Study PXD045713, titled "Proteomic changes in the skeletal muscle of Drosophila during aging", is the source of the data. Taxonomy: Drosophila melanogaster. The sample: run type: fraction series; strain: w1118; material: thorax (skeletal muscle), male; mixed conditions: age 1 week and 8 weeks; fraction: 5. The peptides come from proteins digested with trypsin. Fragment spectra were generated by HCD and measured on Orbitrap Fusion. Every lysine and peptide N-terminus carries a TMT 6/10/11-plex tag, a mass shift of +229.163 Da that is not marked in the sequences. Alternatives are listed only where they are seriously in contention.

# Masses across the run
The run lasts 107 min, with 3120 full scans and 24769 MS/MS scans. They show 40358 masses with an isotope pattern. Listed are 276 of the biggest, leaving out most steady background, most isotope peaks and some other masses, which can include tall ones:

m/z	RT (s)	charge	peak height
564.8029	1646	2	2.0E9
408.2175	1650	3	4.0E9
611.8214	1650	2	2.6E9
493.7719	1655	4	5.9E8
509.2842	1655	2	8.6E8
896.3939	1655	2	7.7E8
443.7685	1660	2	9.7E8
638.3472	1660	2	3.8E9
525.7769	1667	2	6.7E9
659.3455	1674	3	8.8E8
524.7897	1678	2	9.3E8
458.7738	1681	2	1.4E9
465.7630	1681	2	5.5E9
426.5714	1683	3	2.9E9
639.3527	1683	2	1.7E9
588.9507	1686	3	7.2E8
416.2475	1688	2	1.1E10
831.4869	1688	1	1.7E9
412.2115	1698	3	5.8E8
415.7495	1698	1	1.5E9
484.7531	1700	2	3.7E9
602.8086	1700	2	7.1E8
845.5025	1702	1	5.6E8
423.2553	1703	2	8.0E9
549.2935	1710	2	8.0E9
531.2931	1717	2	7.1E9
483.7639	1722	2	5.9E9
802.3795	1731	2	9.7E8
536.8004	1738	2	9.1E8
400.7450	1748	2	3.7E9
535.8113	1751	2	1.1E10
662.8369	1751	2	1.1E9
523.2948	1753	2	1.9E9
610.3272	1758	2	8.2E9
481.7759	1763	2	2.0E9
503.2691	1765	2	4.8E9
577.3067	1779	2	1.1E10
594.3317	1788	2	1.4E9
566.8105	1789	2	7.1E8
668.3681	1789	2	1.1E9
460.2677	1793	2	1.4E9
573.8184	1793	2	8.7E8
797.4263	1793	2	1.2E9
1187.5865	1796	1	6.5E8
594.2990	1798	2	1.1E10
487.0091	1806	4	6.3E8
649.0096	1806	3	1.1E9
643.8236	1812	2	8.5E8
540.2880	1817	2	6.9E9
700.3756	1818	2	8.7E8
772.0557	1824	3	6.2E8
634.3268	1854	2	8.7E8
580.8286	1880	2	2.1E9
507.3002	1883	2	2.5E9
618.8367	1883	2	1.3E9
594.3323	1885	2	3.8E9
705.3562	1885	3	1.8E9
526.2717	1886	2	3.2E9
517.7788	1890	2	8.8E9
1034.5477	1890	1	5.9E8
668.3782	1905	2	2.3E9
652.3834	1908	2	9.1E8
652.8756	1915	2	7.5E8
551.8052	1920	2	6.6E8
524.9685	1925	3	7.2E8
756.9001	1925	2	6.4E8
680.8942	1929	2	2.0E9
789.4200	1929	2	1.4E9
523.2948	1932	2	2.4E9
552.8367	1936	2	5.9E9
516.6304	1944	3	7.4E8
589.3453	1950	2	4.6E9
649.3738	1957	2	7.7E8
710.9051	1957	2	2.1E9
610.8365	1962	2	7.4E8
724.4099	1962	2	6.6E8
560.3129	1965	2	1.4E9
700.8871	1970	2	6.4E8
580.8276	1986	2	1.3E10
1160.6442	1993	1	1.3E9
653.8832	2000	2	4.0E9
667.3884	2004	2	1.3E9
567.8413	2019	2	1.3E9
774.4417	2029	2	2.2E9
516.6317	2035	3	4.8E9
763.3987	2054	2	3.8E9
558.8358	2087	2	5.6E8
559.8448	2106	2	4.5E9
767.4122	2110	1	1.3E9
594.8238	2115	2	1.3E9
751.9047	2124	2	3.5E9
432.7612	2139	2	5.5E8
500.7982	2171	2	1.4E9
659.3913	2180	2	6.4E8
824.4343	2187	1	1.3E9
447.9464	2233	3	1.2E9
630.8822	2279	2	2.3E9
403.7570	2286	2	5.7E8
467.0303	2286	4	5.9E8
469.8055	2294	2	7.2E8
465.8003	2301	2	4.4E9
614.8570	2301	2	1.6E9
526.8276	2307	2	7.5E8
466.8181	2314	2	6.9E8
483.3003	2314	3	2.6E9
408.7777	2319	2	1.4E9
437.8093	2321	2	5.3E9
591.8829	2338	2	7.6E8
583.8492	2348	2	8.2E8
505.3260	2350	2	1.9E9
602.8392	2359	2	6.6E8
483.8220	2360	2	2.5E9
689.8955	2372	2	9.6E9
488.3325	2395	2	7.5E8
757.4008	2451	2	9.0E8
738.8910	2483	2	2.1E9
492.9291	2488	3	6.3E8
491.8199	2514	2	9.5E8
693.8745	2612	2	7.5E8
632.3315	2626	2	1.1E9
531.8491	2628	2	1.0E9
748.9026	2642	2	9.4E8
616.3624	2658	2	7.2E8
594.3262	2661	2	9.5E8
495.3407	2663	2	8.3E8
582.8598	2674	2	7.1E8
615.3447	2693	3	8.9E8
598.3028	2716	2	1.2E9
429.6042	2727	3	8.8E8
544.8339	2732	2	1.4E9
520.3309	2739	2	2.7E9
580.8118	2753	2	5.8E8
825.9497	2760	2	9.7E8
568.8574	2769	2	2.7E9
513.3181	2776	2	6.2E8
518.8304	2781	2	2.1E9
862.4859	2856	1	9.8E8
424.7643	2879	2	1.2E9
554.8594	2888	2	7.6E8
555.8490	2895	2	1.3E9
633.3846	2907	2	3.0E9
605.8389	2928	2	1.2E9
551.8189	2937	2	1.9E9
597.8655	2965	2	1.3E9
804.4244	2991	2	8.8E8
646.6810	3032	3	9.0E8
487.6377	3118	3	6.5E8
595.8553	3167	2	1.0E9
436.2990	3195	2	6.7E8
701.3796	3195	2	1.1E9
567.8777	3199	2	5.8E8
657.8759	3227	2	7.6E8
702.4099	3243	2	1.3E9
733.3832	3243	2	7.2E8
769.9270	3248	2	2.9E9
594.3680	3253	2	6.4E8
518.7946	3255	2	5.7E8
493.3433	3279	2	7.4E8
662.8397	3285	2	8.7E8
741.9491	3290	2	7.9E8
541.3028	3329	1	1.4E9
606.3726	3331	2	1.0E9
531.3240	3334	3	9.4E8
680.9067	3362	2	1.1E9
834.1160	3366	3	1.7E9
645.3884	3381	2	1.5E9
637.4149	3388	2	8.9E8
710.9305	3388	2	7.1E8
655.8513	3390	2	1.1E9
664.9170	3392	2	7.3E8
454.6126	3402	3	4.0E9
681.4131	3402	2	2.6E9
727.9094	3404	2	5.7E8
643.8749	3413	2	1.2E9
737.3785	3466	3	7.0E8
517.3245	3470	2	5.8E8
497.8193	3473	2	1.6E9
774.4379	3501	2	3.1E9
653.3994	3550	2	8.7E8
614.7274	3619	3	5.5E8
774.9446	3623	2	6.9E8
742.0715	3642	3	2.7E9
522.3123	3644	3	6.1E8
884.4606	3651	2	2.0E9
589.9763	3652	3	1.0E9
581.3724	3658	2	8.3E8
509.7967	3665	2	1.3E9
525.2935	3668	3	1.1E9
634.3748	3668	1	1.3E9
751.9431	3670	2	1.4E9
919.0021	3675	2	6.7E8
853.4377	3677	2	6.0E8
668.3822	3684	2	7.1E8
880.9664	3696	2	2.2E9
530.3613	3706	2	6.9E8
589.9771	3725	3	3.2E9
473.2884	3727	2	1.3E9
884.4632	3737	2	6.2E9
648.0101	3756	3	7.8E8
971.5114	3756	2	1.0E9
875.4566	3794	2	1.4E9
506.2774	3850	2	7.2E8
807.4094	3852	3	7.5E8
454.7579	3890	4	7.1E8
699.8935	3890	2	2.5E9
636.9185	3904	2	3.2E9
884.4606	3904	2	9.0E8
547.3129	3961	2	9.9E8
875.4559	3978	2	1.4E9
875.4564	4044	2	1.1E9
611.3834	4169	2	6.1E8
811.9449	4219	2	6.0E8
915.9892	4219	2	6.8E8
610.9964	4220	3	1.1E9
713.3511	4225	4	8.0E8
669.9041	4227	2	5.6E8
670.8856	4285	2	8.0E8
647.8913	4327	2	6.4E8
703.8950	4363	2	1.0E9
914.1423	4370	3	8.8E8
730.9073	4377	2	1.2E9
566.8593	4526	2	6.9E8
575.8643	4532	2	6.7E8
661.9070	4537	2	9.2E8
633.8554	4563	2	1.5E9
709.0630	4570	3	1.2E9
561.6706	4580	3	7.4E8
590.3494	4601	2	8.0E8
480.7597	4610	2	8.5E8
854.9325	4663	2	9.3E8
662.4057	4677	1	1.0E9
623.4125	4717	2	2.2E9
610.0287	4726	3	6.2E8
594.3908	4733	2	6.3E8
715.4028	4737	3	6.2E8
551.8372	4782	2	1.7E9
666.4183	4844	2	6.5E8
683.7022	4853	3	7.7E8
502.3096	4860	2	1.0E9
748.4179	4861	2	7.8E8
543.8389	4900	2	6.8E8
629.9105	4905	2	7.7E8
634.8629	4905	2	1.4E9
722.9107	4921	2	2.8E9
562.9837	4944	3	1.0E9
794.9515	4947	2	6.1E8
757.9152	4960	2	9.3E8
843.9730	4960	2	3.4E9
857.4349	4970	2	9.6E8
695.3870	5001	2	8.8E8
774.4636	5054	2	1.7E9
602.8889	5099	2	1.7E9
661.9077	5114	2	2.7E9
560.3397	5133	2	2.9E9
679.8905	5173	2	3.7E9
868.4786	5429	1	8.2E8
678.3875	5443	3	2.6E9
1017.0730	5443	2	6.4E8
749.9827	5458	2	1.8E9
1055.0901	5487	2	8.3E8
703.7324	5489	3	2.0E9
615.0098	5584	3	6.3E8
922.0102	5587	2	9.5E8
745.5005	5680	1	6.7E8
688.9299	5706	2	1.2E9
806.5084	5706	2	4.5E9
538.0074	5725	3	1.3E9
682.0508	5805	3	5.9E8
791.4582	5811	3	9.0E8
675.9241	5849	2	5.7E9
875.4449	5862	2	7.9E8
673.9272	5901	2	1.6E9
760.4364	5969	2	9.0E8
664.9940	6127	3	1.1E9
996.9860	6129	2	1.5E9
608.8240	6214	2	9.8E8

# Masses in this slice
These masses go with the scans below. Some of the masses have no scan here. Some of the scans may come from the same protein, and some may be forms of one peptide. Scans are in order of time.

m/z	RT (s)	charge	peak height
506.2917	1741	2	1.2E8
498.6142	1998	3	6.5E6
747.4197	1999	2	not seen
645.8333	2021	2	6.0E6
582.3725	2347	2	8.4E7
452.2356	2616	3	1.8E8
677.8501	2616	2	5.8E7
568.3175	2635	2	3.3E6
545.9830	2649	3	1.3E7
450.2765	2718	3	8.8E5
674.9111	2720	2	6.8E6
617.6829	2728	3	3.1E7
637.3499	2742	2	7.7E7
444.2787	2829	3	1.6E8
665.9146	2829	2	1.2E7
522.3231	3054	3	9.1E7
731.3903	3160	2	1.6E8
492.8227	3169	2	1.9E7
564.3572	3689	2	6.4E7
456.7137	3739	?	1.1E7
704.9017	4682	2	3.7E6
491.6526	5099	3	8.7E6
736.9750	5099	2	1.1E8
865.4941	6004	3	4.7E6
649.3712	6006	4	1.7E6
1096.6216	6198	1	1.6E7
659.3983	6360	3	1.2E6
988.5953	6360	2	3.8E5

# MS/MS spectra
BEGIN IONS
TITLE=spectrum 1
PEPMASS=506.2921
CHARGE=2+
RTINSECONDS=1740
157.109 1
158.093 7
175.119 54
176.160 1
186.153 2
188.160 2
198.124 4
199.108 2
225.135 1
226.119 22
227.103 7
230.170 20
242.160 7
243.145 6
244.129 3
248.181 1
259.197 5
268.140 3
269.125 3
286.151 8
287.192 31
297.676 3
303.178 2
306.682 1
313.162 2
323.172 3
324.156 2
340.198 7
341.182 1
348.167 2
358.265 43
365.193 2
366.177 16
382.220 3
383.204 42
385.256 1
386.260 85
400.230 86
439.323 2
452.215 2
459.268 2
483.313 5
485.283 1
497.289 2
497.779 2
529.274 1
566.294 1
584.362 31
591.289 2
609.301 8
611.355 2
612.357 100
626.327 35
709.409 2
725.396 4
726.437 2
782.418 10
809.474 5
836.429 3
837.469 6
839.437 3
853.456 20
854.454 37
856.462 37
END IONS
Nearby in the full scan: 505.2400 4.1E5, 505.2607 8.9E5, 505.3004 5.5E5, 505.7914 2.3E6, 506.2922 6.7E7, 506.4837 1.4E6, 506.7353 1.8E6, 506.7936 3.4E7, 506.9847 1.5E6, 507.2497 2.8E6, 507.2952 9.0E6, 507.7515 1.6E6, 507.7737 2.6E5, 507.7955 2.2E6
Fragment matches:
157.11	y1-H2O
158.09	y1-NH3
175.12	y1
198.12	internal-PQ-CO
199.11	internal-PE-CO
226.12	internal-PQ
227.10	internal-PE
230.17	tag ion
259.20	a1
286.15	y2-NH3
287.19	b1
303.18	y2
324.16	internal-PEP
358.27	a2
382.22	y3-H2O
383.20	y3-NH3
386.26	b2
400.23	y3
452.22	internal-PEPQ
483.31	b3
497.29	precursor-H2O++
497.78	precursor-NH3++
529.27	y4
584.36	a4
609.30	y5-NH3
612.36	b4
626.33	y5
709.41	b5
725.40	y6
809.47	a6
837.47	b6
Possible identities:
1. GVPEPQR 99%
From: GH07444p (Dmel\CG1309, Q9VZF1)

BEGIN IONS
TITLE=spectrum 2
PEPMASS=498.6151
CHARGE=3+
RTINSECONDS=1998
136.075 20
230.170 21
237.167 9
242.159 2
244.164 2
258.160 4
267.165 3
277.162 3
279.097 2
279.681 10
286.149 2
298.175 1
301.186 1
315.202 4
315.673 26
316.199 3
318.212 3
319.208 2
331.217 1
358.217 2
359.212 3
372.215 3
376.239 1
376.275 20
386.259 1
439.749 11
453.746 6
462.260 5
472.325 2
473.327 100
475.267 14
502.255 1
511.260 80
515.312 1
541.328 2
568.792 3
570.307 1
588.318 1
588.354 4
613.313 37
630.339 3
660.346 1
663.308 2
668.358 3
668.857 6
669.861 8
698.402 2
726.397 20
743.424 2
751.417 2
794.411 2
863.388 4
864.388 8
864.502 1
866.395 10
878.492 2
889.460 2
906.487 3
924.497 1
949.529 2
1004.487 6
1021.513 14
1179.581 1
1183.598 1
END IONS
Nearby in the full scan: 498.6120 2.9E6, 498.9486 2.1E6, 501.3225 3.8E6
Fragment matches:
136.08	imm Y
230.17	tag ion
237.17	y2++
258.16	b2++
279.10	internal-YD
315.67	b3++
331.22	a1
359.21	b1
372.22	b4++
376.28	y1
453.75	b5++
473.33	y2
502.26	b6-H2O++
511.26	b6++
515.31	b2
588.35	y3
613.31	b3-NH3
630.34	b3
726.40	b4-NH3
743.42	b4
751.42	y4
864.50	y5
878.49	a5
889.46	b5-NH3
906.49	b5
1004.49	b6-NH3
1021.51	b6
Possible identities:
1. ERDLYDPK 99%
From: LD45195p (Non2, Q9VZY0)

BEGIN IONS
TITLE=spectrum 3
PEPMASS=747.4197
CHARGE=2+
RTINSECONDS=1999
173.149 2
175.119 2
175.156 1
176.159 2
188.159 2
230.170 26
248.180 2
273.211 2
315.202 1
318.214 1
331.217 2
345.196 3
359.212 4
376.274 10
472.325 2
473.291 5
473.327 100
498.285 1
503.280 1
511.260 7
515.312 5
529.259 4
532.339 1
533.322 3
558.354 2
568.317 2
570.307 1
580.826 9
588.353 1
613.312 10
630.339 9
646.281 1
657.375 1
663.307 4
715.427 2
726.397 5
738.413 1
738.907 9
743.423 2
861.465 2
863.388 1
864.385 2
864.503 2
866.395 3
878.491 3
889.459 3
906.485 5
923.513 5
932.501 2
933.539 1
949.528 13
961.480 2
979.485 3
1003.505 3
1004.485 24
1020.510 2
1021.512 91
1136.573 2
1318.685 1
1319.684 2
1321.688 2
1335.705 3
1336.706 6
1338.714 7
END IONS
The same neutral mass as scan 2, at another charge and at about the same time. Shared peaks include that scan's b4, b5, b6, b6++, y1, y2, y3 and y5.
Fragment matches:
230.17	tag ion
331.22	a1
359.21	b1
376.27	y1
473.33	y2
498.29	b2-NH3
511.26	b6++
515.31	b2
568.32	y7++
588.35	y3
613.31	b3-NH3
630.34	b3
715.43	a4
726.40	b4-NH3
738.41	precursor-H2O++
738.91	precursor-NH3++
743.42	b4
864.50	y5
878.49	a5
889.46	b5-NH3
906.49	b5
1003.51	b6-H2O
1004.49	b6-NH3
1021.51	b6
Possible identities:
1. ERDLYDPK 99%
From: LD45195p (Non2, Q9VZY0)

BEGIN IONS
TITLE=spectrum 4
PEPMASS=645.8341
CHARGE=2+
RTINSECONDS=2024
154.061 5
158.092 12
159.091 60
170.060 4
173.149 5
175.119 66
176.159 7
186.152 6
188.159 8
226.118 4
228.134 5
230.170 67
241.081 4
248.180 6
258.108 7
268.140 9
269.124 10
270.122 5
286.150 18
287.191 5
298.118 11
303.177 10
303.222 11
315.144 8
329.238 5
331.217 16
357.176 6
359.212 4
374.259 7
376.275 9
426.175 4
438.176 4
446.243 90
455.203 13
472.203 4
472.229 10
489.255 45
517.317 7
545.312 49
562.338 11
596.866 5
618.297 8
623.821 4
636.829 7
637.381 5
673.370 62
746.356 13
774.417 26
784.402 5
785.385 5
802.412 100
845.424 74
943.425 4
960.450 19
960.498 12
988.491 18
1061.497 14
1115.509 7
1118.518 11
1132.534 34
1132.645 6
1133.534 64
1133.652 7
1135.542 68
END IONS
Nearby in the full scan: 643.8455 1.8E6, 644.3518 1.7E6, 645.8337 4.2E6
Fragment matches:
158.09	y1-NH3
159.09	imm W
175.12	y1
228.13	internal-VQ
230.17	tag ion
258.11	internal-QE
286.15	y2-NH3
303.18	y2
303.22	a1
315.14	internal-WQ
331.22	b1
357.18	internal-VQE
446.24	b2
472.20	internal-DVQE
472.23	y3-NH3
489.26	y3
517.32	a3
545.31	b3
618.30	y4
636.83	precursor-H2O++
673.37	b4
746.36	y5
774.42	a5
784.40	b5-H2O
785.39	b5-NH3
802.41	b5
845.42	y6
943.43	y7-NH3
960.45	y7
960.50	a6
988.49	b6
Possible identities:
1. TDVQEWQR 99%
From: NudC domain-containing protein 1 (HSP20, Q9VYT5)

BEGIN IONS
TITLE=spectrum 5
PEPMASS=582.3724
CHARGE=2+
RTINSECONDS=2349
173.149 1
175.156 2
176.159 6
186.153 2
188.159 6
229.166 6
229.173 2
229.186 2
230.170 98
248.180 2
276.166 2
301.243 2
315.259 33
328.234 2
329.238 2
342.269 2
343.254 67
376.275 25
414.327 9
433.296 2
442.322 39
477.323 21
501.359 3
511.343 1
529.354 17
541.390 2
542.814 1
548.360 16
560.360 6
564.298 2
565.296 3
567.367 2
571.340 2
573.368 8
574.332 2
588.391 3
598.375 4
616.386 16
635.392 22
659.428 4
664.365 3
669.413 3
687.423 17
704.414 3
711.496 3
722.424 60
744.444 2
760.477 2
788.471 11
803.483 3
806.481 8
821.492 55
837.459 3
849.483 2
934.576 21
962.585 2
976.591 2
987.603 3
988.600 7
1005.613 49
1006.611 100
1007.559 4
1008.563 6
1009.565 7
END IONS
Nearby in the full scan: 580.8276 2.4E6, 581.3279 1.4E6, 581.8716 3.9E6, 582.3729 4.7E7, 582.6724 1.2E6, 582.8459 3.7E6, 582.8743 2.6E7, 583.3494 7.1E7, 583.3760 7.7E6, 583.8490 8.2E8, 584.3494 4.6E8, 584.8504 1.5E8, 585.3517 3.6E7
Fragment matches:
230.17	tag ion
315.26	a1
343.25	b1
376.28	y1
414.33	a2
442.32	b2
477.32	y2
501.36	a3
511.34	b3-H2O
529.35	b3
548.36	y3
573.37	precursor-H2O++
588.39	a4
598.38	b4-H2O
616.39	b4
635.39	y4
659.43	a5
669.41	b5-H2O
687.42	b5
704.41	y5-H2O
722.42	y5
760.48	a6
788.47	b6
803.48	y6-H2O
821.49	y6
Possible identities:
1. LVSSATK 99%
From: DNA damage-binding protein 1 (pic, Q9XYZ5)

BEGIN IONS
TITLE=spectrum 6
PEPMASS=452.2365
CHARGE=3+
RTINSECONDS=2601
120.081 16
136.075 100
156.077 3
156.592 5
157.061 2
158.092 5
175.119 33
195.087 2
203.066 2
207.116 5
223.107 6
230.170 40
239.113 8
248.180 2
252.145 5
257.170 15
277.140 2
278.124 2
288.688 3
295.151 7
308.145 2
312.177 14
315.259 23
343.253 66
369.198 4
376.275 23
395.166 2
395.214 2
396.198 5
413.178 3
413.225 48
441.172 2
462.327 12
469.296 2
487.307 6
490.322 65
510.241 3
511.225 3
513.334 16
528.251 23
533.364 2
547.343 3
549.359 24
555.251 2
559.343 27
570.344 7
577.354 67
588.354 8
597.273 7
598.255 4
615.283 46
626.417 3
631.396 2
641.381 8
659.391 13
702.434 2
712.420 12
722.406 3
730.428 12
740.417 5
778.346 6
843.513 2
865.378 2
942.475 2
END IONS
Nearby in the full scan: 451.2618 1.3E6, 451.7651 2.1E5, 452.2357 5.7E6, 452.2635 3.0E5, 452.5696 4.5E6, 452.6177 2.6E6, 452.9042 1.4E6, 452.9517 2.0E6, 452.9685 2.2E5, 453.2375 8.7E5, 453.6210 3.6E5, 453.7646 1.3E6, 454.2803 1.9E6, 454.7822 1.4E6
Fragment matches:
120.08	imm F
136.08	imm Y
156.59	y2++
158.09	y1-NH3
175.12	y1
203.07	internal-SD
207.12	y3++
230.17	tag ion
239.11	internal-TH
295.15	y2-NH3
308.15	y5++
312.18	y2
315.26	a1
343.25	b1
395.21	y3-H2O
396.20	y3-NH3
413.23	y3
441.17	internal-SDTH
462.33	a2
490.32	b2
510.24	y4-H2O
511.23	y4-NH3
528.25	y4
549.36	a3
559.34	b3-H2O
577.35	b3
597.27	y5-H2O
598.26	y5-NH3
615.28	y5
712.42	a4
722.41	b4-H2O
740.42	b4
778.35	y6
865.38	y7
942.48	b6
Possible identities:
1. LFSYSDTHR 99%
From: Catalase (Cat, P17336)

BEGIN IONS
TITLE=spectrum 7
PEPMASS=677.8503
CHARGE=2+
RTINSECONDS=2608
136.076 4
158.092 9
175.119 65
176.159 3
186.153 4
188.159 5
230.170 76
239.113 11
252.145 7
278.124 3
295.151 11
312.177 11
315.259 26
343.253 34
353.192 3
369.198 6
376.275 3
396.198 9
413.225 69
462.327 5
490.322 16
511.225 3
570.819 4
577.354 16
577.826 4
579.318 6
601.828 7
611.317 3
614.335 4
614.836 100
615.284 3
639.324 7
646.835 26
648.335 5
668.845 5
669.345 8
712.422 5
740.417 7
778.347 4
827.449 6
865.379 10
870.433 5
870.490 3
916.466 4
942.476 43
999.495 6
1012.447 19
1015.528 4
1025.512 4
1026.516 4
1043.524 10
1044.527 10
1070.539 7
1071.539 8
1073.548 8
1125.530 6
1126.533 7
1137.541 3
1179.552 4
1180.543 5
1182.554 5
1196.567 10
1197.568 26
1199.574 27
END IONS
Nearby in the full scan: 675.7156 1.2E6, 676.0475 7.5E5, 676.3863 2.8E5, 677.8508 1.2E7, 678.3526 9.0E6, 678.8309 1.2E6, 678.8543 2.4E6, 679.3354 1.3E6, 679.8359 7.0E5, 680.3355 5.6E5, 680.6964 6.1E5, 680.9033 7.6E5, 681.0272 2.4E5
The same neutral mass as scan 6, in a different charge state and at about the same time. Shared peaks include that scan's b4, b6, y1, y2, y3, y5, y6 and y7.
Fragment matches:
136.08	imm Y
158.09	y1-NH3
175.12	y1
230.17	tag ion
239.11	internal-TH
295.15	y2-NH3
312.18	y2
315.26	a1
343.25	b1
396.20	y3-NH3
413.23	y3
462.33	a2
490.32	b2
511.23	y4-NH3
577.35	b3
615.28	y5
668.85	precursor-H2O++
712.42	a4
740.42	b4
778.35	y6
827.45	b5
865.38	y7
942.48	b6
1012.45	y8
1015.53	a7
1025.51	b7-H2O
1026.52	b7-H2O iso1
1043.52	b7
1044.53	b7 iso1
Possible identities:
1. LFSYSDTHR 99%
From: Catalase (Cat, P17336)

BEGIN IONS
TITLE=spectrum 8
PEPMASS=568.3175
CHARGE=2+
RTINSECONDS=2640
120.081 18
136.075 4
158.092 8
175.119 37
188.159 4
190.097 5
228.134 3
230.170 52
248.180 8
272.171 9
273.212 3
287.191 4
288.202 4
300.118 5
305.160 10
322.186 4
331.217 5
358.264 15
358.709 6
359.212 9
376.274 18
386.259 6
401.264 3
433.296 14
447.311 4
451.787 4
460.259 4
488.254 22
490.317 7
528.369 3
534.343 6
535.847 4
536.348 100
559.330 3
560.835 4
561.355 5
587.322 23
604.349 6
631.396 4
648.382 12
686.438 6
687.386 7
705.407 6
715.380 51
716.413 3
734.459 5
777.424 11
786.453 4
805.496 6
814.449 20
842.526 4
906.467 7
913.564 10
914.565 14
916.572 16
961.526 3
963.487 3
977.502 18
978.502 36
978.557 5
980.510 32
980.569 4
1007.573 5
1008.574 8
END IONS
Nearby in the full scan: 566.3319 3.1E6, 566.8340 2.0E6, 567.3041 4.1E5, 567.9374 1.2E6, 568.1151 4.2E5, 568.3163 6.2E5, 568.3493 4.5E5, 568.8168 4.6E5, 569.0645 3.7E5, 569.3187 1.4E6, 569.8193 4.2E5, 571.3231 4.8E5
Fragment matches:
120.08	imm F
158.09	y1-NH3
175.12	y1
230.17	tag ion
305.16	y2-NH3
322.19	y2
331.22	a1
359.21	b1
460.26	a2
488.25	b2
559.33	a3
587.32	b3
648.38	y5
687.39	a4
715.38	b4
777.42	y6
786.45	a5
814.45	b5
961.53	b6
Possible identities:
1. EEVQVFR 95%
From: LD24014p (Wdr33, Q9VNG2)

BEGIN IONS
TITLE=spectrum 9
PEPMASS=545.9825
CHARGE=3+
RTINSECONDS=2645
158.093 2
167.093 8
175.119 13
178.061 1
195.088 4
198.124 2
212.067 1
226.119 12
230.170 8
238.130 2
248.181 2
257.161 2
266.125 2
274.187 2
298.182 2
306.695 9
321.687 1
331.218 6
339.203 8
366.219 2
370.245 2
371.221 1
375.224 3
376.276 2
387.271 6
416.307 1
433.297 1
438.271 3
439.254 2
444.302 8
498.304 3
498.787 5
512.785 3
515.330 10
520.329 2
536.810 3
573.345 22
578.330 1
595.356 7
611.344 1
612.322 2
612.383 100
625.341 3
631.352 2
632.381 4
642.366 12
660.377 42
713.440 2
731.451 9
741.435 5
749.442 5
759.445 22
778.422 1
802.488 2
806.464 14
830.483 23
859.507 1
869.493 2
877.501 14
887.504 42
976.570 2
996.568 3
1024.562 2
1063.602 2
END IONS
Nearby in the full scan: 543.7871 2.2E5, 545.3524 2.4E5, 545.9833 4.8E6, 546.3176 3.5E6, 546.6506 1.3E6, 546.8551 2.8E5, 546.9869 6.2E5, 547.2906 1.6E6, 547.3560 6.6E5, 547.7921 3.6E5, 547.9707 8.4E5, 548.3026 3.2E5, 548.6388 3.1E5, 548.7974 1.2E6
Fragment matches:
158.09	y1-NH3
167.09	internal-GH-CO
175.12	y1
195.09	internal-GH
198.12	internal-PQ-CO
226.12	internal-PQ
230.17	tag ion
257.16	y2-NH3
266.13	internal-AGH
274.19	y2
298.18	y5-NH3++
306.70	y5++
331.22	b1
339.20	internal-PQI
370.25	y3-NH3
375.22	y6++
387.27	y3
416.31	a2
438.27	internal-PQIV
439.25	y8++
444.30	b2
498.30	y4-NH3
512.79	b8++
515.33	y4
573.35	b3
595.36	y5-NH3
612.38	y5
625.34	b10++
632.38	a4
642.37	b4-H2O
660.38	b4
731.45	a5
741.44	b5-H2O
749.44	y6
759.45	b5
802.49	a6
806.46	y7
830.48	b6
859.51	a7
869.49	b7-H2O
877.50	y8
887.50	b7
976.57	y9
996.57	a8
1024.56	b8
1063.60	y10
Possible identities:
1. TLESVAGHPQIVR 99%
From: UPAR/Ly6 domain-containing protein bero (bero, Q9VII1)

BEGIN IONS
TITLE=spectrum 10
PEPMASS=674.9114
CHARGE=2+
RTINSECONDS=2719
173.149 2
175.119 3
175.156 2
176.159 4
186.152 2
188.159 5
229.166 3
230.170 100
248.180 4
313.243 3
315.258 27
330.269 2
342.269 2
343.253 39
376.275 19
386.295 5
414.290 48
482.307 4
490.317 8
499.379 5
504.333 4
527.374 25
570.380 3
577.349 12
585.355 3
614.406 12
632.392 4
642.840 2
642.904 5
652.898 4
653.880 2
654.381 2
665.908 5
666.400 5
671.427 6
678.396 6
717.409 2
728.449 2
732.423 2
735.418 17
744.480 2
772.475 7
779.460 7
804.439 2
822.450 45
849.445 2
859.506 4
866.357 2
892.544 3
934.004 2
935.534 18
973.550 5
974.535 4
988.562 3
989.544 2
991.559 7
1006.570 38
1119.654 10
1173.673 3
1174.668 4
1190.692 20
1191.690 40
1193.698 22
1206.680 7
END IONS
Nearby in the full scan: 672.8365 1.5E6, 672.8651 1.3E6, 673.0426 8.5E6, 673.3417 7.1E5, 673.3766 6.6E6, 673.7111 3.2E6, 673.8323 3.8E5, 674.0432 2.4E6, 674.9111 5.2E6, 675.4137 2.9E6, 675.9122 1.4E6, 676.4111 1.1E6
Fragment matches:
230.17	tag ion
315.26	a1
343.25	b1
376.28	y1
386.30	a2
414.29	b2
490.32	y2
499.38	a3
527.37	b3
577.35	y3
614.41	b4
665.91	precursor-H2O++
666.40	precursor-NH3++
671.43	b5
678.40	y4
717.41	y5-H2O
735.42	y5
744.48	a6
772.48	b6
804.44	y6-H2O
822.45	y6
859.51	b7
935.53	y7
973.55	b8
988.56	y8-H2O
989.54	y8-NH3
1006.57	y8
Possible identities:
1. IAISGTSNK 99%
From: Calsyntenin-1 (Cals, Q9V498)

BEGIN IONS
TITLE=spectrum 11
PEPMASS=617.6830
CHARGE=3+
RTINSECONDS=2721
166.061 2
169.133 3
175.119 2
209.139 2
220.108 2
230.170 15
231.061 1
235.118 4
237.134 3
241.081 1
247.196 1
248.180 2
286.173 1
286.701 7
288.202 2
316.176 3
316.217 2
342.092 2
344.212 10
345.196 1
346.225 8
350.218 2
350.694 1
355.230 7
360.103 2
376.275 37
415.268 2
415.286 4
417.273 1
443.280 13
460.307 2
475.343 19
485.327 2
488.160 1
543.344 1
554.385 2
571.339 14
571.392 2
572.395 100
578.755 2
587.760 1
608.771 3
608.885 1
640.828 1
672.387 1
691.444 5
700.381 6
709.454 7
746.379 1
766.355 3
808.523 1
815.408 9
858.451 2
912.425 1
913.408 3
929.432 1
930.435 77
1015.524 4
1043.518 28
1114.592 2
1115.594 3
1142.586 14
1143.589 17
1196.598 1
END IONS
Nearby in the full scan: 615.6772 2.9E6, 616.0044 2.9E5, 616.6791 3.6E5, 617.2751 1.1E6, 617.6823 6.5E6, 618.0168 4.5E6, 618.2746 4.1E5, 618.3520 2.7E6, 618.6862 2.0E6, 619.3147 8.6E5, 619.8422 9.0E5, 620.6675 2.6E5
Fragment matches:
209.14	internal-VH-CO
230.17	tag ion
231.06	internal-DD
235.12	internal-HP
237.13	internal-VH
286.70	y3++
316.22	a1
342.09	internal-EDD-H2O
344.21	b1
350.22	internal-IVH
355.23	y4++
360.10	internal-EDD
376.28	y1
415.29	a2
443.28	b2
475.34	y2
488.16	internal-QEDD
543.34	a3
554.39	y3-H2O
571.34	b3
572.40	y3
672.39	a4
691.44	y4-H2O
700.38	b4
709.45	y4
808.52	y5
815.41	b5
912.43	b6-H2O
913.41	b6-NH3
930.44	b6
1015.52	a7
1043.52	b7
1114.59	a8
1115.59	a8 iso1
1142.59	b8
1143.59	b8 iso1
Possible identities:
1. NVQEDDIVHPVK 99%
From: EG:100G10.4 protein (EG:100G10.4, O76864)

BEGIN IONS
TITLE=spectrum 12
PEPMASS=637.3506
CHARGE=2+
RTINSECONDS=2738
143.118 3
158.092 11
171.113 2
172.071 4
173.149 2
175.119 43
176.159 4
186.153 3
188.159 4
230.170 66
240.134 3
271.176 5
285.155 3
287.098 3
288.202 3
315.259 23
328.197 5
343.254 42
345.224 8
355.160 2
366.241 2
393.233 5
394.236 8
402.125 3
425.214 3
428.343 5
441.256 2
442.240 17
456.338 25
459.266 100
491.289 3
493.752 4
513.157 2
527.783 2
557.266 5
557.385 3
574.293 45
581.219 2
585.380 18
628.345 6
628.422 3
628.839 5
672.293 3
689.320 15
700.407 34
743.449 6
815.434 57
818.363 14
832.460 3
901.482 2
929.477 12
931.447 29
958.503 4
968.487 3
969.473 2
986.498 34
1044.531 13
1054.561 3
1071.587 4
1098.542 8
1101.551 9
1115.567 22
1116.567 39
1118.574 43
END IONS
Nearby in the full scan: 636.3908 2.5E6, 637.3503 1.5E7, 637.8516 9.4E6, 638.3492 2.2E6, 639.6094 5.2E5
Fragment matches:
143.12	internal-GI-CO
158.09	y1-NH3
171.11	internal-GI
172.07	internal-NG
175.12	y1
230.17	tag ion
271.18	y2-NH3
285.16	internal-NGI
287.10	internal-DNG
288.20	y2
315.26	a1
328.20	y3-NH3
343.25	b1
345.22	y3
402.13	internal-DDNG
428.34	a2
441.26	y4-H2O
442.24	y4-NH3
456.34	b2
459.27	y4
557.27	y5-NH3
557.39	a3
574.29	y5
585.38	b3
628.35	precursor-H2O++
628.84	precursor-NH3++
672.29	y6-NH3
689.32	y6
700.41	b4
815.43	b5
818.36	y7
901.48	a6
929.48	b6
931.45	y8
958.50	a7
968.49	b7-H2O
969.47	b7-NH3
986.50	b7
Possible identities:
1. LIEDDNGIR 99%
From: GH07444p (Dmel\CG1309, Q9VZF1)

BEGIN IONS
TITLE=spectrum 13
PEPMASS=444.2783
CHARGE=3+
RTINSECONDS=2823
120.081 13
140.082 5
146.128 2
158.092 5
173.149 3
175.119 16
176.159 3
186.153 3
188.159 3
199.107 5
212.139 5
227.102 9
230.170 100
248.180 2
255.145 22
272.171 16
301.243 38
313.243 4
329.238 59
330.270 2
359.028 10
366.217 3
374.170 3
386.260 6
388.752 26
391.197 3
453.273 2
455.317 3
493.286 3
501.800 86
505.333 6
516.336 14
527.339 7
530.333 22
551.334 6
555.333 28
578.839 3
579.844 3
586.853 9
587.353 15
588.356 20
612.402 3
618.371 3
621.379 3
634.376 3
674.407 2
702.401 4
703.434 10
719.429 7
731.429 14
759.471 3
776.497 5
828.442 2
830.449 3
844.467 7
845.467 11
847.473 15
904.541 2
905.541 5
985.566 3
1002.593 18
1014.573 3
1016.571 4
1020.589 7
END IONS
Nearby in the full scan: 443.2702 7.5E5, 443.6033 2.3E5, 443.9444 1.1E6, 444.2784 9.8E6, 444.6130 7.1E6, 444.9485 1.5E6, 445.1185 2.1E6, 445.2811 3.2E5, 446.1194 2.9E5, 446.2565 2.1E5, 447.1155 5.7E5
Fragment matches:
120.08	imm F
158.09	y1-NH3
175.12	y1
199.11	internal-PE-CO
227.10	internal-PE
230.17	tag ion
255.15	y2-NH3
272.17	y2
301.24	a1
329.24	b1
374.17	internal-PEF
388.75	y4++
453.27	y5++
455.32	internal-KP
493.29	y6-NH3++
501.80	y6++
505.33	internal-FK
527.34	a3
530.33	b5++
555.33	b3
612.40	y3-NH3
634.38	internal-EFK
674.41	a4
702.40	b4
731.43	internal-PEFK
759.47	y4-NH3
776.50	y4
905.54	y5
985.57	y6-NH3
1002.59	y6
Possible identities:
1. VPEFKPR 99%
From: E1 ubiquitin-activating enzyme (Uba1, Q8T0L3)

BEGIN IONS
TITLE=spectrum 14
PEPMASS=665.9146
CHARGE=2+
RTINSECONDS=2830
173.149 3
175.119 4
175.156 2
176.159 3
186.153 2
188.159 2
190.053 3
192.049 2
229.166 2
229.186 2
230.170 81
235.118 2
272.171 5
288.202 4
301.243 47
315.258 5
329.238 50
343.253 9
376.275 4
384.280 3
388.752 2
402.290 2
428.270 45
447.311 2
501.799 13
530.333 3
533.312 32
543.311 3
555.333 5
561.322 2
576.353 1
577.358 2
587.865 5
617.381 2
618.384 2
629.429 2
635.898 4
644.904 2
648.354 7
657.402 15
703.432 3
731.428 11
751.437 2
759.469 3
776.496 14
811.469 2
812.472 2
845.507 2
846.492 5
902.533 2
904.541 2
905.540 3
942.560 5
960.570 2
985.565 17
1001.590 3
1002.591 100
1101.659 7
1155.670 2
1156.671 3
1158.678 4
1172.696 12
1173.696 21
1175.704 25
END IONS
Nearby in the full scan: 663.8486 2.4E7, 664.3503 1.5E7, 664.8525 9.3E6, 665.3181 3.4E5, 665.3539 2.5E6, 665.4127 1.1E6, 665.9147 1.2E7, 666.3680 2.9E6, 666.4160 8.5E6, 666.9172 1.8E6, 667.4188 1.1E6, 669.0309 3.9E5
Same neutral mass as scan 13, in a different charge state and at about the same time. The peaks in common include that scan's b5++, y1, y2, y4, y4++, y5, y6 and y6++.
Fragment matches:
175.12	y1
230.17	tag ion
272.17	y2
301.24	a1
329.24	b1
388.75	y4++
501.80	y6++
530.33	b5++
555.33	b3
629.43	y3
657.40	precursor-NH3++
731.43	internal-PEFK
759.47	y4-NH3
776.50	y4
905.54	y5
985.57	y6-NH3
1002.59	y6
Possible identities:
1. VPEFKPR 99%
From: E1 ubiquitin-activating enzyme (Uba1, Q8T0L3)

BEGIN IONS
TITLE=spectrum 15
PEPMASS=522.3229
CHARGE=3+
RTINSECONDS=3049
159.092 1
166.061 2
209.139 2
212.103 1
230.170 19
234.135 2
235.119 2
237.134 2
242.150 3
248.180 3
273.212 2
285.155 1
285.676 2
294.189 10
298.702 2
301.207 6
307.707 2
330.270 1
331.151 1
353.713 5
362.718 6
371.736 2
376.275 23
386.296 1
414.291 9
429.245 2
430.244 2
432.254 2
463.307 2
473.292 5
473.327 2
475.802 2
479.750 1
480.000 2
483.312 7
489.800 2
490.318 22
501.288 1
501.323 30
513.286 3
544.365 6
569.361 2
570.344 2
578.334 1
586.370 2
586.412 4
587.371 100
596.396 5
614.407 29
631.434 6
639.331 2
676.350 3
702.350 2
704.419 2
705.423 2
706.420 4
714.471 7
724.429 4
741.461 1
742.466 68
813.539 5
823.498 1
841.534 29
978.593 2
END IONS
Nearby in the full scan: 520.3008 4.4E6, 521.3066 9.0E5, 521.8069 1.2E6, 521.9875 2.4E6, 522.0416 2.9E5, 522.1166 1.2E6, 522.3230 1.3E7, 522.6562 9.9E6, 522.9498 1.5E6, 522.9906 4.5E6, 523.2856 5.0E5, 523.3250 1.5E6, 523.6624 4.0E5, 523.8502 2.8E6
Fragment matches:
209.14	internal-VH-CO
212.10	internal-PN
230.17	tag ion
235.12	internal-HP
237.13	internal-VH
242.15	internal-IQ
273.21	a1
285.68	y3-NH3++
294.19	y3++
301.21	b1
362.72	y4++
376.28	y1
386.30	a2
414.29	b2
473.29	y2-NH3
473.33	a3
483.31	b3-H2O
489.80	b7++
490.32	y2
501.32	b3
569.36	y3-H2O
570.34	y3-NH3
586.41	a4
587.37	y3
596.40	b4-H2O
614.41	b4
706.42	y4-H2O
714.47	a5
724.43	y4
742.47	b5
813.54	a6
823.50	y5
841.53	b6
978.59	b7
Possible identities:
1. ALSIQVHPNK 99%
From: mannose-6-phosphate isomerase (Mpi, Q9VH77)

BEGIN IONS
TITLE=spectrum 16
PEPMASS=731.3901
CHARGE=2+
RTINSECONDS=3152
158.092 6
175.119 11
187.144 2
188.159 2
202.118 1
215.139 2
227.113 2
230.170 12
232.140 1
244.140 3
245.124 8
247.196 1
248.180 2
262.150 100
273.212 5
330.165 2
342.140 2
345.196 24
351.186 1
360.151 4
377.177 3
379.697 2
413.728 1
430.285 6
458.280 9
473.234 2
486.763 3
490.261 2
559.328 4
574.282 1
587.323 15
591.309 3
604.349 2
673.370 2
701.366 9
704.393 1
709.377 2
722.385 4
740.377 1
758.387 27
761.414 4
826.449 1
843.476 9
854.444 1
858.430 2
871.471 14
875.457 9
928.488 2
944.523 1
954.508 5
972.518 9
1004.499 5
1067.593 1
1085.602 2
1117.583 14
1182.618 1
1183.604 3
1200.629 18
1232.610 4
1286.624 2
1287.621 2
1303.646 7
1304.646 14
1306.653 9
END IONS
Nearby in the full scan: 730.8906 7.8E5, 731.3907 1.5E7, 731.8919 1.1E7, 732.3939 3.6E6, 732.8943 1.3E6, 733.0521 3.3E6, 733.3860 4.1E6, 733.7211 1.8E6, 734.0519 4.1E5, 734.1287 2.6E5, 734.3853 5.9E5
Fragment matches:
158.09	y1-NH3
175.12	y1
187.14	internal-IT-CO
215.14	internal-IT
230.17	tag ion
244.14	y2-H2O
245.12	y2-NH3
262.15	y2
330.17	internal-TLD
345.20	b1
360.15	y3-NH3
377.18	y3
430.29	a2
458.28	b2
473.23	y4-NH3
490.26	y4
559.33	a3
574.28	y5-NH3
587.32	b3
591.31	y5
673.37	a4
701.37	b4
704.39	y6
722.39	precursor-H2O++
740.38	b5-H2O
758.39	b5
761.41	y7
843.48	a6
854.44	b6-NH3
858.43	y8-NH3
871.47	b6
875.46	y8
944.52	a7
954.51	b7-H2O
972.52	b7
1004.50	y9
1067.59	b8-H2O
1085.60	b8
1117.58	y10
1182.62	b9-H2O
1183.60	b9-NH3
1200.63	b9
Possible identities:
1. DLENGITLDSR 99%
From: IP16508p (Dmel\CG10799, A1Z9B5)

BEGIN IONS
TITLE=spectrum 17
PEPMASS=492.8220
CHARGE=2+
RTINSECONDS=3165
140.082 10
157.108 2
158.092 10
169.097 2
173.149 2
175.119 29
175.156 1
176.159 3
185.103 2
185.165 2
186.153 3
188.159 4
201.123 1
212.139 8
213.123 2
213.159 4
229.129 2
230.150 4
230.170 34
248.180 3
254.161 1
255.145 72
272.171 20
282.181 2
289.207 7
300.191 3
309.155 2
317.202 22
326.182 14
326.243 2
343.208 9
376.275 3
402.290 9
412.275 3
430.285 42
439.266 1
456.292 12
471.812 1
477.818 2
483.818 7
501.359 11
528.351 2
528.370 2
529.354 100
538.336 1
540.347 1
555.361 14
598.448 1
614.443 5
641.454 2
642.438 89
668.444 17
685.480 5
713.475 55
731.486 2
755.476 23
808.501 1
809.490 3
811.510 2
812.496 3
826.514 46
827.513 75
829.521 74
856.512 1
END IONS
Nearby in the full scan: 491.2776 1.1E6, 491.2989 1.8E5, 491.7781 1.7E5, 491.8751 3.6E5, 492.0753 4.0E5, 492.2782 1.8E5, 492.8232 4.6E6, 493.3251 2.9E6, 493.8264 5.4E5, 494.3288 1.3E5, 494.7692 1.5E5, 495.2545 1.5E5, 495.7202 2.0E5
Fragment matches:
157.11	y1-H2O
158.09	y1-NH3
169.10	internal-AP
175.12	y1
185.17	internal-LV-CO
213.16	internal-LV
230.17	tag ion
254.16	y2-H2O
255.15	y2-NH3
272.17	y2
282.18	internal-LAP
289.21	a1
317.20	b1
326.18	y3-NH3
326.24	internal-LVL
343.21	y3
402.29	a2
412.28	b2-H2O
430.29	b2
439.27	y4-NH3
456.29	y4
483.82	precursor-H2O++
501.36	a3
529.35	b3
538.34	y5-NH3
555.36	y5
614.44	a4
642.44	b4
668.44	y6
685.48	a5
713.48	b5
Possible identities:
1. SLVLAPR 99%
From: Oxysterol-binding protein (Orp8, A0A0B4JCZ0)

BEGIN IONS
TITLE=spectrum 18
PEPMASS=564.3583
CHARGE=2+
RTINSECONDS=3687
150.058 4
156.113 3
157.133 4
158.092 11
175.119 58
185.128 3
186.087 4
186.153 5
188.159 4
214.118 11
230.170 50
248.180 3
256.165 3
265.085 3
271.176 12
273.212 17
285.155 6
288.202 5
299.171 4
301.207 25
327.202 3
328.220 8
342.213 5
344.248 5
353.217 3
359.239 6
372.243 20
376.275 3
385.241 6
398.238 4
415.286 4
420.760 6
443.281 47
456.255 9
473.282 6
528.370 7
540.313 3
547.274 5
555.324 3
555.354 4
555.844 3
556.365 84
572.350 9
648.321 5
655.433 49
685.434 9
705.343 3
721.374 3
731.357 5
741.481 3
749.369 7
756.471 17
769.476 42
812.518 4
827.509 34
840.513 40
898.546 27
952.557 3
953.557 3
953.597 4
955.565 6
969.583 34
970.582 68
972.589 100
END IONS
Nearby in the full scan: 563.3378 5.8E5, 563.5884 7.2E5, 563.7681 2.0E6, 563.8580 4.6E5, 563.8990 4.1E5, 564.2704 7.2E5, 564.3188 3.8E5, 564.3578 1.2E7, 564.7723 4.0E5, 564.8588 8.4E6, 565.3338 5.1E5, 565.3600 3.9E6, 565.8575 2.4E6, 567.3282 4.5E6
Fragment matches:
157.13	internal-AI-CO
158.09	y1-NH3
175.12	y1
185.13	internal-AI
186.09	internal-NA
214.12	internal-VN
230.17	tag ion
256.17	internal-AAI
271.18	y2-NH3
273.21	a1
285.16	internal-VNA
288.20	y2
299.17	internal-NAI
301.21	b1
327.20	internal-IVN
342.21	y3-NH3
344.25	a2
359.24	y3
372.24	b2
398.24	internal-AIVN
415.29	a3
443.28	b3
456.26	y4-NH3
473.28	y4
528.37	a4
555.32	y5-NH3
555.35	precursor-H2O++
555.84	precursor-NH3++
556.37	b4
572.35	y5
655.43	b5
685.43	y6
741.48	a6
756.47	y7
769.48	b6
812.52	a7
827.51	y8
840.51	b7
953.60	b8
Possible identities:
1. AAAIVNAIR 99%
From: Protein clueless (clu, A1ZAB5)

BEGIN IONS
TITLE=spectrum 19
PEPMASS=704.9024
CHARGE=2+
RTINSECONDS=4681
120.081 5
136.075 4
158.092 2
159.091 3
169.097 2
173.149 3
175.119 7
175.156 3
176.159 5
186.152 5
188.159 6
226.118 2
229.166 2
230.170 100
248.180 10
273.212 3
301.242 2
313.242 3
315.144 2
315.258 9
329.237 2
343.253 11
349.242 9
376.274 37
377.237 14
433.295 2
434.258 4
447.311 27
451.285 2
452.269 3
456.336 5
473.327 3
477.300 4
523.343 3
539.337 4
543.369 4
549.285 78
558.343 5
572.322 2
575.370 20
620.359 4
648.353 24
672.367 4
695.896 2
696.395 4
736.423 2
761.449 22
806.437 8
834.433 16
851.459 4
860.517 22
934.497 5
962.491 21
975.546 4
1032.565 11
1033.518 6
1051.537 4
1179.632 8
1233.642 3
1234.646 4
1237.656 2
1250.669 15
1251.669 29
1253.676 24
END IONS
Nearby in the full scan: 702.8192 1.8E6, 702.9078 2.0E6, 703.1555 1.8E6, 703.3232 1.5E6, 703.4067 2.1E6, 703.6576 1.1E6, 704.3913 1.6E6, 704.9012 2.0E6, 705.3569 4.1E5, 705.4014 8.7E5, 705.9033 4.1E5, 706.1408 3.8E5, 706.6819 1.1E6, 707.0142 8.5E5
Fragment matches:
120.08	imm F
159.09	imm W
230.17	tag ion
315.14	internal-WQ
349.24	a1
376.27	y1
377.24	b1
434.26	b2
447.31	y2
549.29	b3
558.34	y3-NH3
575.37	y3
620.36	a4
648.35	b4
695.90	precursor-H2O++
696.40	precursor-NH3++
761.45	y4
806.44	a5
834.43	b5
860.52	y5
934.50	a6
962.49	b6
975.55	y6
1032.57	y7
1033.52	b7
Possible identities:
1. FGDVWQAK 99%
From: Serine/threonine-protein kinase receptor (put, Q24229)

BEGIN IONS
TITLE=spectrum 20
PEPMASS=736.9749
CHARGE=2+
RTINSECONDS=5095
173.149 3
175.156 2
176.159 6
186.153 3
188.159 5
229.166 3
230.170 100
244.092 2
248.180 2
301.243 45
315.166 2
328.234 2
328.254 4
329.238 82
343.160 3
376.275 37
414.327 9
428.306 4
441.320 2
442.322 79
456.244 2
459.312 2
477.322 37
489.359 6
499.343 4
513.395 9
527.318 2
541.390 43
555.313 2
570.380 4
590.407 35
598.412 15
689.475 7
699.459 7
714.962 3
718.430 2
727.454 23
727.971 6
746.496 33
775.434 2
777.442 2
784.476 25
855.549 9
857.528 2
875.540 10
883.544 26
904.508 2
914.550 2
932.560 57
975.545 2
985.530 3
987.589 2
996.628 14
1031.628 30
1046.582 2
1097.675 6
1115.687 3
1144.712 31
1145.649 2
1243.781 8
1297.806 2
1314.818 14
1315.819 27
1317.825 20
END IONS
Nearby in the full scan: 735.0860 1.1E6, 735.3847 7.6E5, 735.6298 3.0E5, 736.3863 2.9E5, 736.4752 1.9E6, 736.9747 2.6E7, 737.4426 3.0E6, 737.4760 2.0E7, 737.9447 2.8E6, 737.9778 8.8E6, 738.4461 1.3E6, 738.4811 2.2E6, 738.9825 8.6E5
Fragment matches:
230.17	tag ion
244.09	internal-GEG
301.24	a1
329.24	b1
343.16	internal-VGEG
376.28	y1
414.33	a2
442.32	b2
459.31	y2-H2O
477.32	y2
513.40	a3
541.39	b3
590.41	y3
598.41	b4
689.48	y4
699.46	a5
727.45	b5
727.97	precursor-H2O++
746.50	y5
784.48	b6
855.55	a7
857.53	y6-H2O
875.54	y6
883.54	b7
914.55	y7-H2O
932.56	y7
996.63	b8
1031.63	y8
1097.68	b9
1144.71	y9
Possible identities:
1. VLVGEGVLTK 99%
From: Pleckstrin homology domain-containing family F member 1 homolog (rush, O76902)
Looks chimeric with: VVAAWNDLK (2+, m/z 737.44): b2 428.31, y2 489.36, b3 499.34, b4 570.38, y4 718.43, y5 904.51, y6 975.55, b7 985.53, y7 1046.58, y8 1145.65

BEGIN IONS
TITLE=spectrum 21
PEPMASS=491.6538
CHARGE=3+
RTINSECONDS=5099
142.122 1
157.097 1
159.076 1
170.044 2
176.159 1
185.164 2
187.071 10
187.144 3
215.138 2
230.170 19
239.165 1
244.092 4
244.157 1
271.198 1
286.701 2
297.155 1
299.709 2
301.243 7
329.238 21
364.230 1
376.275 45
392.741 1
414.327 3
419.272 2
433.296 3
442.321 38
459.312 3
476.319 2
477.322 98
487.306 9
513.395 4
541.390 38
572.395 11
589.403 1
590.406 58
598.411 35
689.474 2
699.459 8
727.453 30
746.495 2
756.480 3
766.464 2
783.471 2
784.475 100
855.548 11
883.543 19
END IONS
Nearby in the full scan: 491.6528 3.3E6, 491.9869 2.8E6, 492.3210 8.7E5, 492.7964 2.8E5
Same neutral mass as scan 20, in a different charge state and at about the same time. Shared peaks include scan 20's b5, b6, b7, y1, y2, y3, y4 and y5.
Fragment matches:
157.10	internal-VG
159.08	internal-GE-CO
187.07	internal-GE
187.14	internal-LT-CO
215.14	internal-LT
230.17	tag ion
239.17	y2++
244.09	internal-GEG
286.70	y3-H2O++
301.24	a1
329.24	b1
376.28	y1
414.33	a2
442.32	b2
459.31	y2-H2O
477.32	y2
513.40	a3
541.39	b3
572.40	y3-H2O
590.41	y3
598.41	b4
689.47	y4
699.46	a5
727.45	b5
746.50	y5
756.48	a6
766.46	b6-H2O
784.48	b6
855.55	a7
883.54	b7
Possible identities:
1. VLVGEGVLTK 99%
From: Pleckstrin homology domain-containing family F member 1 homolog (rush, O76902)

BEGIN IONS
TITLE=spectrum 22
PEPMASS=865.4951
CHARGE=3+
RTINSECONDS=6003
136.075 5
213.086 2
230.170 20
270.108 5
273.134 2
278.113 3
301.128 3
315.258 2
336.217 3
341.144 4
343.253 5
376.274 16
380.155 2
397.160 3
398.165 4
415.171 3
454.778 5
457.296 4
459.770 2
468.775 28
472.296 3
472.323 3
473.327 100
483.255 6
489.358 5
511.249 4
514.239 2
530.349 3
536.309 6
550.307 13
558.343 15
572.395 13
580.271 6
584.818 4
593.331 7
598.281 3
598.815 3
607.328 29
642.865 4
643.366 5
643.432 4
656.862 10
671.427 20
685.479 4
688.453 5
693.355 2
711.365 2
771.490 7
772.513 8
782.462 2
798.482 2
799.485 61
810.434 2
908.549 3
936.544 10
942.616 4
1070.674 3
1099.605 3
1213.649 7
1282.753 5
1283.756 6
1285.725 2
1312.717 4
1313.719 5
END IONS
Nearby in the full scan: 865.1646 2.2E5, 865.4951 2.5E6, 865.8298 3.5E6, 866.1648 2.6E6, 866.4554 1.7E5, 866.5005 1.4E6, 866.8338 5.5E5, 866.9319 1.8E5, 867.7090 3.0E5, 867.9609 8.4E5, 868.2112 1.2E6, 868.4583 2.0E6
Fragment matches:
136.08	imm Y
213.09	internal-PD
230.17	tag ion
270.11	internal-PDG
273.13	internal-HY-CO
278.11	internal-YN
301.13	internal-HY
315.26	a1
341.14	internal-PDGA
343.25	b1
376.27	y1
398.17	internal-PDGAG
415.17	internal-HYN
457.30	b2
459.77	b6-H2O++
468.78	b6++
473.33	y2
511.25	internal-PDGAGL
514.24	internal-HYNV
530.35	a3
550.31	b7++
558.34	b3
572.40	y3
598.82	b8-NH3++
607.33	b8++
643.43	a4
656.86	b9++
671.43	b4
685.48	y4
771.49	a5
772.51	y5
782.46	b5-NH3
799.49	b5
908.55	a6
936.54	b6
942.62	y7
1070.67	y9
1099.61	b7
1213.65	b8
1282.75	y11
1283.76	y11 iso1
1312.72	b9
1313.72	b9 iso1
Possible identities:
1. LNTLQHYNVPDGAGLSLVPK 99%
From: Plexin A, isoform A (PlexA, Q9V491)

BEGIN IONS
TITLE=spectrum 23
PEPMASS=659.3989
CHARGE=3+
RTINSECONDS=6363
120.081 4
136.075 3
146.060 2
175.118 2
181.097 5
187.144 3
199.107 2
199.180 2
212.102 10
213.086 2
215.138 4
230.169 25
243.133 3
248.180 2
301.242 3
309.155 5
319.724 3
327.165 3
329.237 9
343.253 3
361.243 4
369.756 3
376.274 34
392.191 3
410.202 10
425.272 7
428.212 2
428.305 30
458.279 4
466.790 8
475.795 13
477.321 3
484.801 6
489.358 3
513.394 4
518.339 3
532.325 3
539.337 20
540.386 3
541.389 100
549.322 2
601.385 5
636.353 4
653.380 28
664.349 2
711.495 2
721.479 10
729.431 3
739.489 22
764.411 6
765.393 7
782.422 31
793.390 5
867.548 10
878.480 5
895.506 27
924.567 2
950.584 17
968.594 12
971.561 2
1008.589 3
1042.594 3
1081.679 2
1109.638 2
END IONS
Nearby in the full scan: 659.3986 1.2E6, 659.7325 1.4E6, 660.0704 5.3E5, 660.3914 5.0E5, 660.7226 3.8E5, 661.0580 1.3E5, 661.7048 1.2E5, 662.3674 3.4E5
Fragment matches:
136.08	imm Y
181.10	internal-PT-H2O
187.14	internal-TI-CO
199.11	internal-PT
215.14	internal-TI
230.17	tag ion
243.13	internal-IE
301.24	a1
309.16	internal-PTQ-H2O
327.17	internal-PTQ
329.24	b1
376.27	y1
428.21	internal-PTQT
428.31	b2
513.39	a3
539.34	y2
541.39	b3
636.35	y3-NH3
653.38	y3
711.50	a5
721.48	b5-H2O
739.49	b5
764.41	y4-H2O
765.39	y4-NH3
782.42	y4
867.55	b6
878.48	y5-NH3
895.51	y5
950.58	b7-H2O
968.59	b7
1008.59	y6
1081.68	b8
1109.64	y7
Possible identities:
1. VVIPTQTIIENYK 99%
From: Galectin (BcDNA:RE20991, Q9VEW5)

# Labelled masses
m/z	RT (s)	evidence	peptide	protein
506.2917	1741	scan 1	GVPEPQR	GH07444p (Q9VZF1)
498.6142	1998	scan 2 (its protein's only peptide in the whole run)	ERDLYDPK	Non2 (rests on one peptide)
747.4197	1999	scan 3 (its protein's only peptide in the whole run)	ERDLYDPK	Non2 (rests on one peptide)
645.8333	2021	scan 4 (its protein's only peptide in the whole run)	TDVQEWQR	HSP20 (rests on one peptide)
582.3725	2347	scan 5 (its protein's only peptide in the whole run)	LVSSATK	pic (rests on one peptide)
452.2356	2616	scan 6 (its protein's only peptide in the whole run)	LFSYSDTHR	Cat (rests on one peptide)
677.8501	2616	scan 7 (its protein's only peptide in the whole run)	LFSYSDTHR	Cat (rests on one peptide)
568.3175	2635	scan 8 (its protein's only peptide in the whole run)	EEVQVFR	Wdr33 (rests on one peptide)
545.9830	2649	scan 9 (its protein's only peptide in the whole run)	TLESVAGHPQIVR	bero (rests on one peptide)
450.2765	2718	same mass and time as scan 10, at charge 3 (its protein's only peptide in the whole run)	IAISGTSNK	Cals (rests on one peptide)
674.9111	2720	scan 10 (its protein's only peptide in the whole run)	IAISGTSNK	Cals (rests on one peptide)
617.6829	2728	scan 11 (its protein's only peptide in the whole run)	NVQEDDIVHPVK	EG:100G10.4 (rests on one peptide)
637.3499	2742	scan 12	LIEDDNGIR	GH07444p (Q9VZF1)
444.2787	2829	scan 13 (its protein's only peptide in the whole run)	VPEFKPR	Uba1 (rests on one peptide)
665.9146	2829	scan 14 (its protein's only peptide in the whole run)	VPEFKPR	Uba1 (rests on one peptide)
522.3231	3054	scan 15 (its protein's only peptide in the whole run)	ALSIQVHPNK	Mpi (rests on one peptide)
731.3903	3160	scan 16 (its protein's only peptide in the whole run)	DLENGITLDSR	IP16508p (A1Z9B5) (rests on one peptide)
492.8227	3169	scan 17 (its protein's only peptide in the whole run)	SLVLAPR	Orp8 (rests on one peptide)
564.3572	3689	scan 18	AAAIVNAIR	clu
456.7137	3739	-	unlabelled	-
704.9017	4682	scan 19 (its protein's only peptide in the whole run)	FGDVWQAK	put (rests on one peptide)
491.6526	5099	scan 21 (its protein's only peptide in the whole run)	VLVGEGVLTK	rush (rests on one peptide)
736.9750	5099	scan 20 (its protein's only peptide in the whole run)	VLVGEGVLTK	rush (rests on one peptide)
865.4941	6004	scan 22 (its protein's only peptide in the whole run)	LNTLQHYNVPDGAGLSLVPK	PlexA (rests on one peptide)
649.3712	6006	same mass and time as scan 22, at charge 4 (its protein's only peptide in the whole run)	LNTLQHYNVPDGAGLSLVPK	PlexA (rests on one peptide)
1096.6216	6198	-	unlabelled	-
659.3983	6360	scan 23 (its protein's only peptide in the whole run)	VVIPTQTIIENYK	Galectin (Q9VEW5) (rests on one peptide)
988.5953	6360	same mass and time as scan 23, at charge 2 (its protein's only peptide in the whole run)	VVIPTQTIIENYK	Galectin (Q9VEW5) (rests on one peptide)

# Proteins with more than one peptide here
- Scans 1 and 12: 2 peptides of GH07444p (Dmel\CG1309, Q9VZF1). These scans cover residues 18-24 and 208-216 of its 524 residues.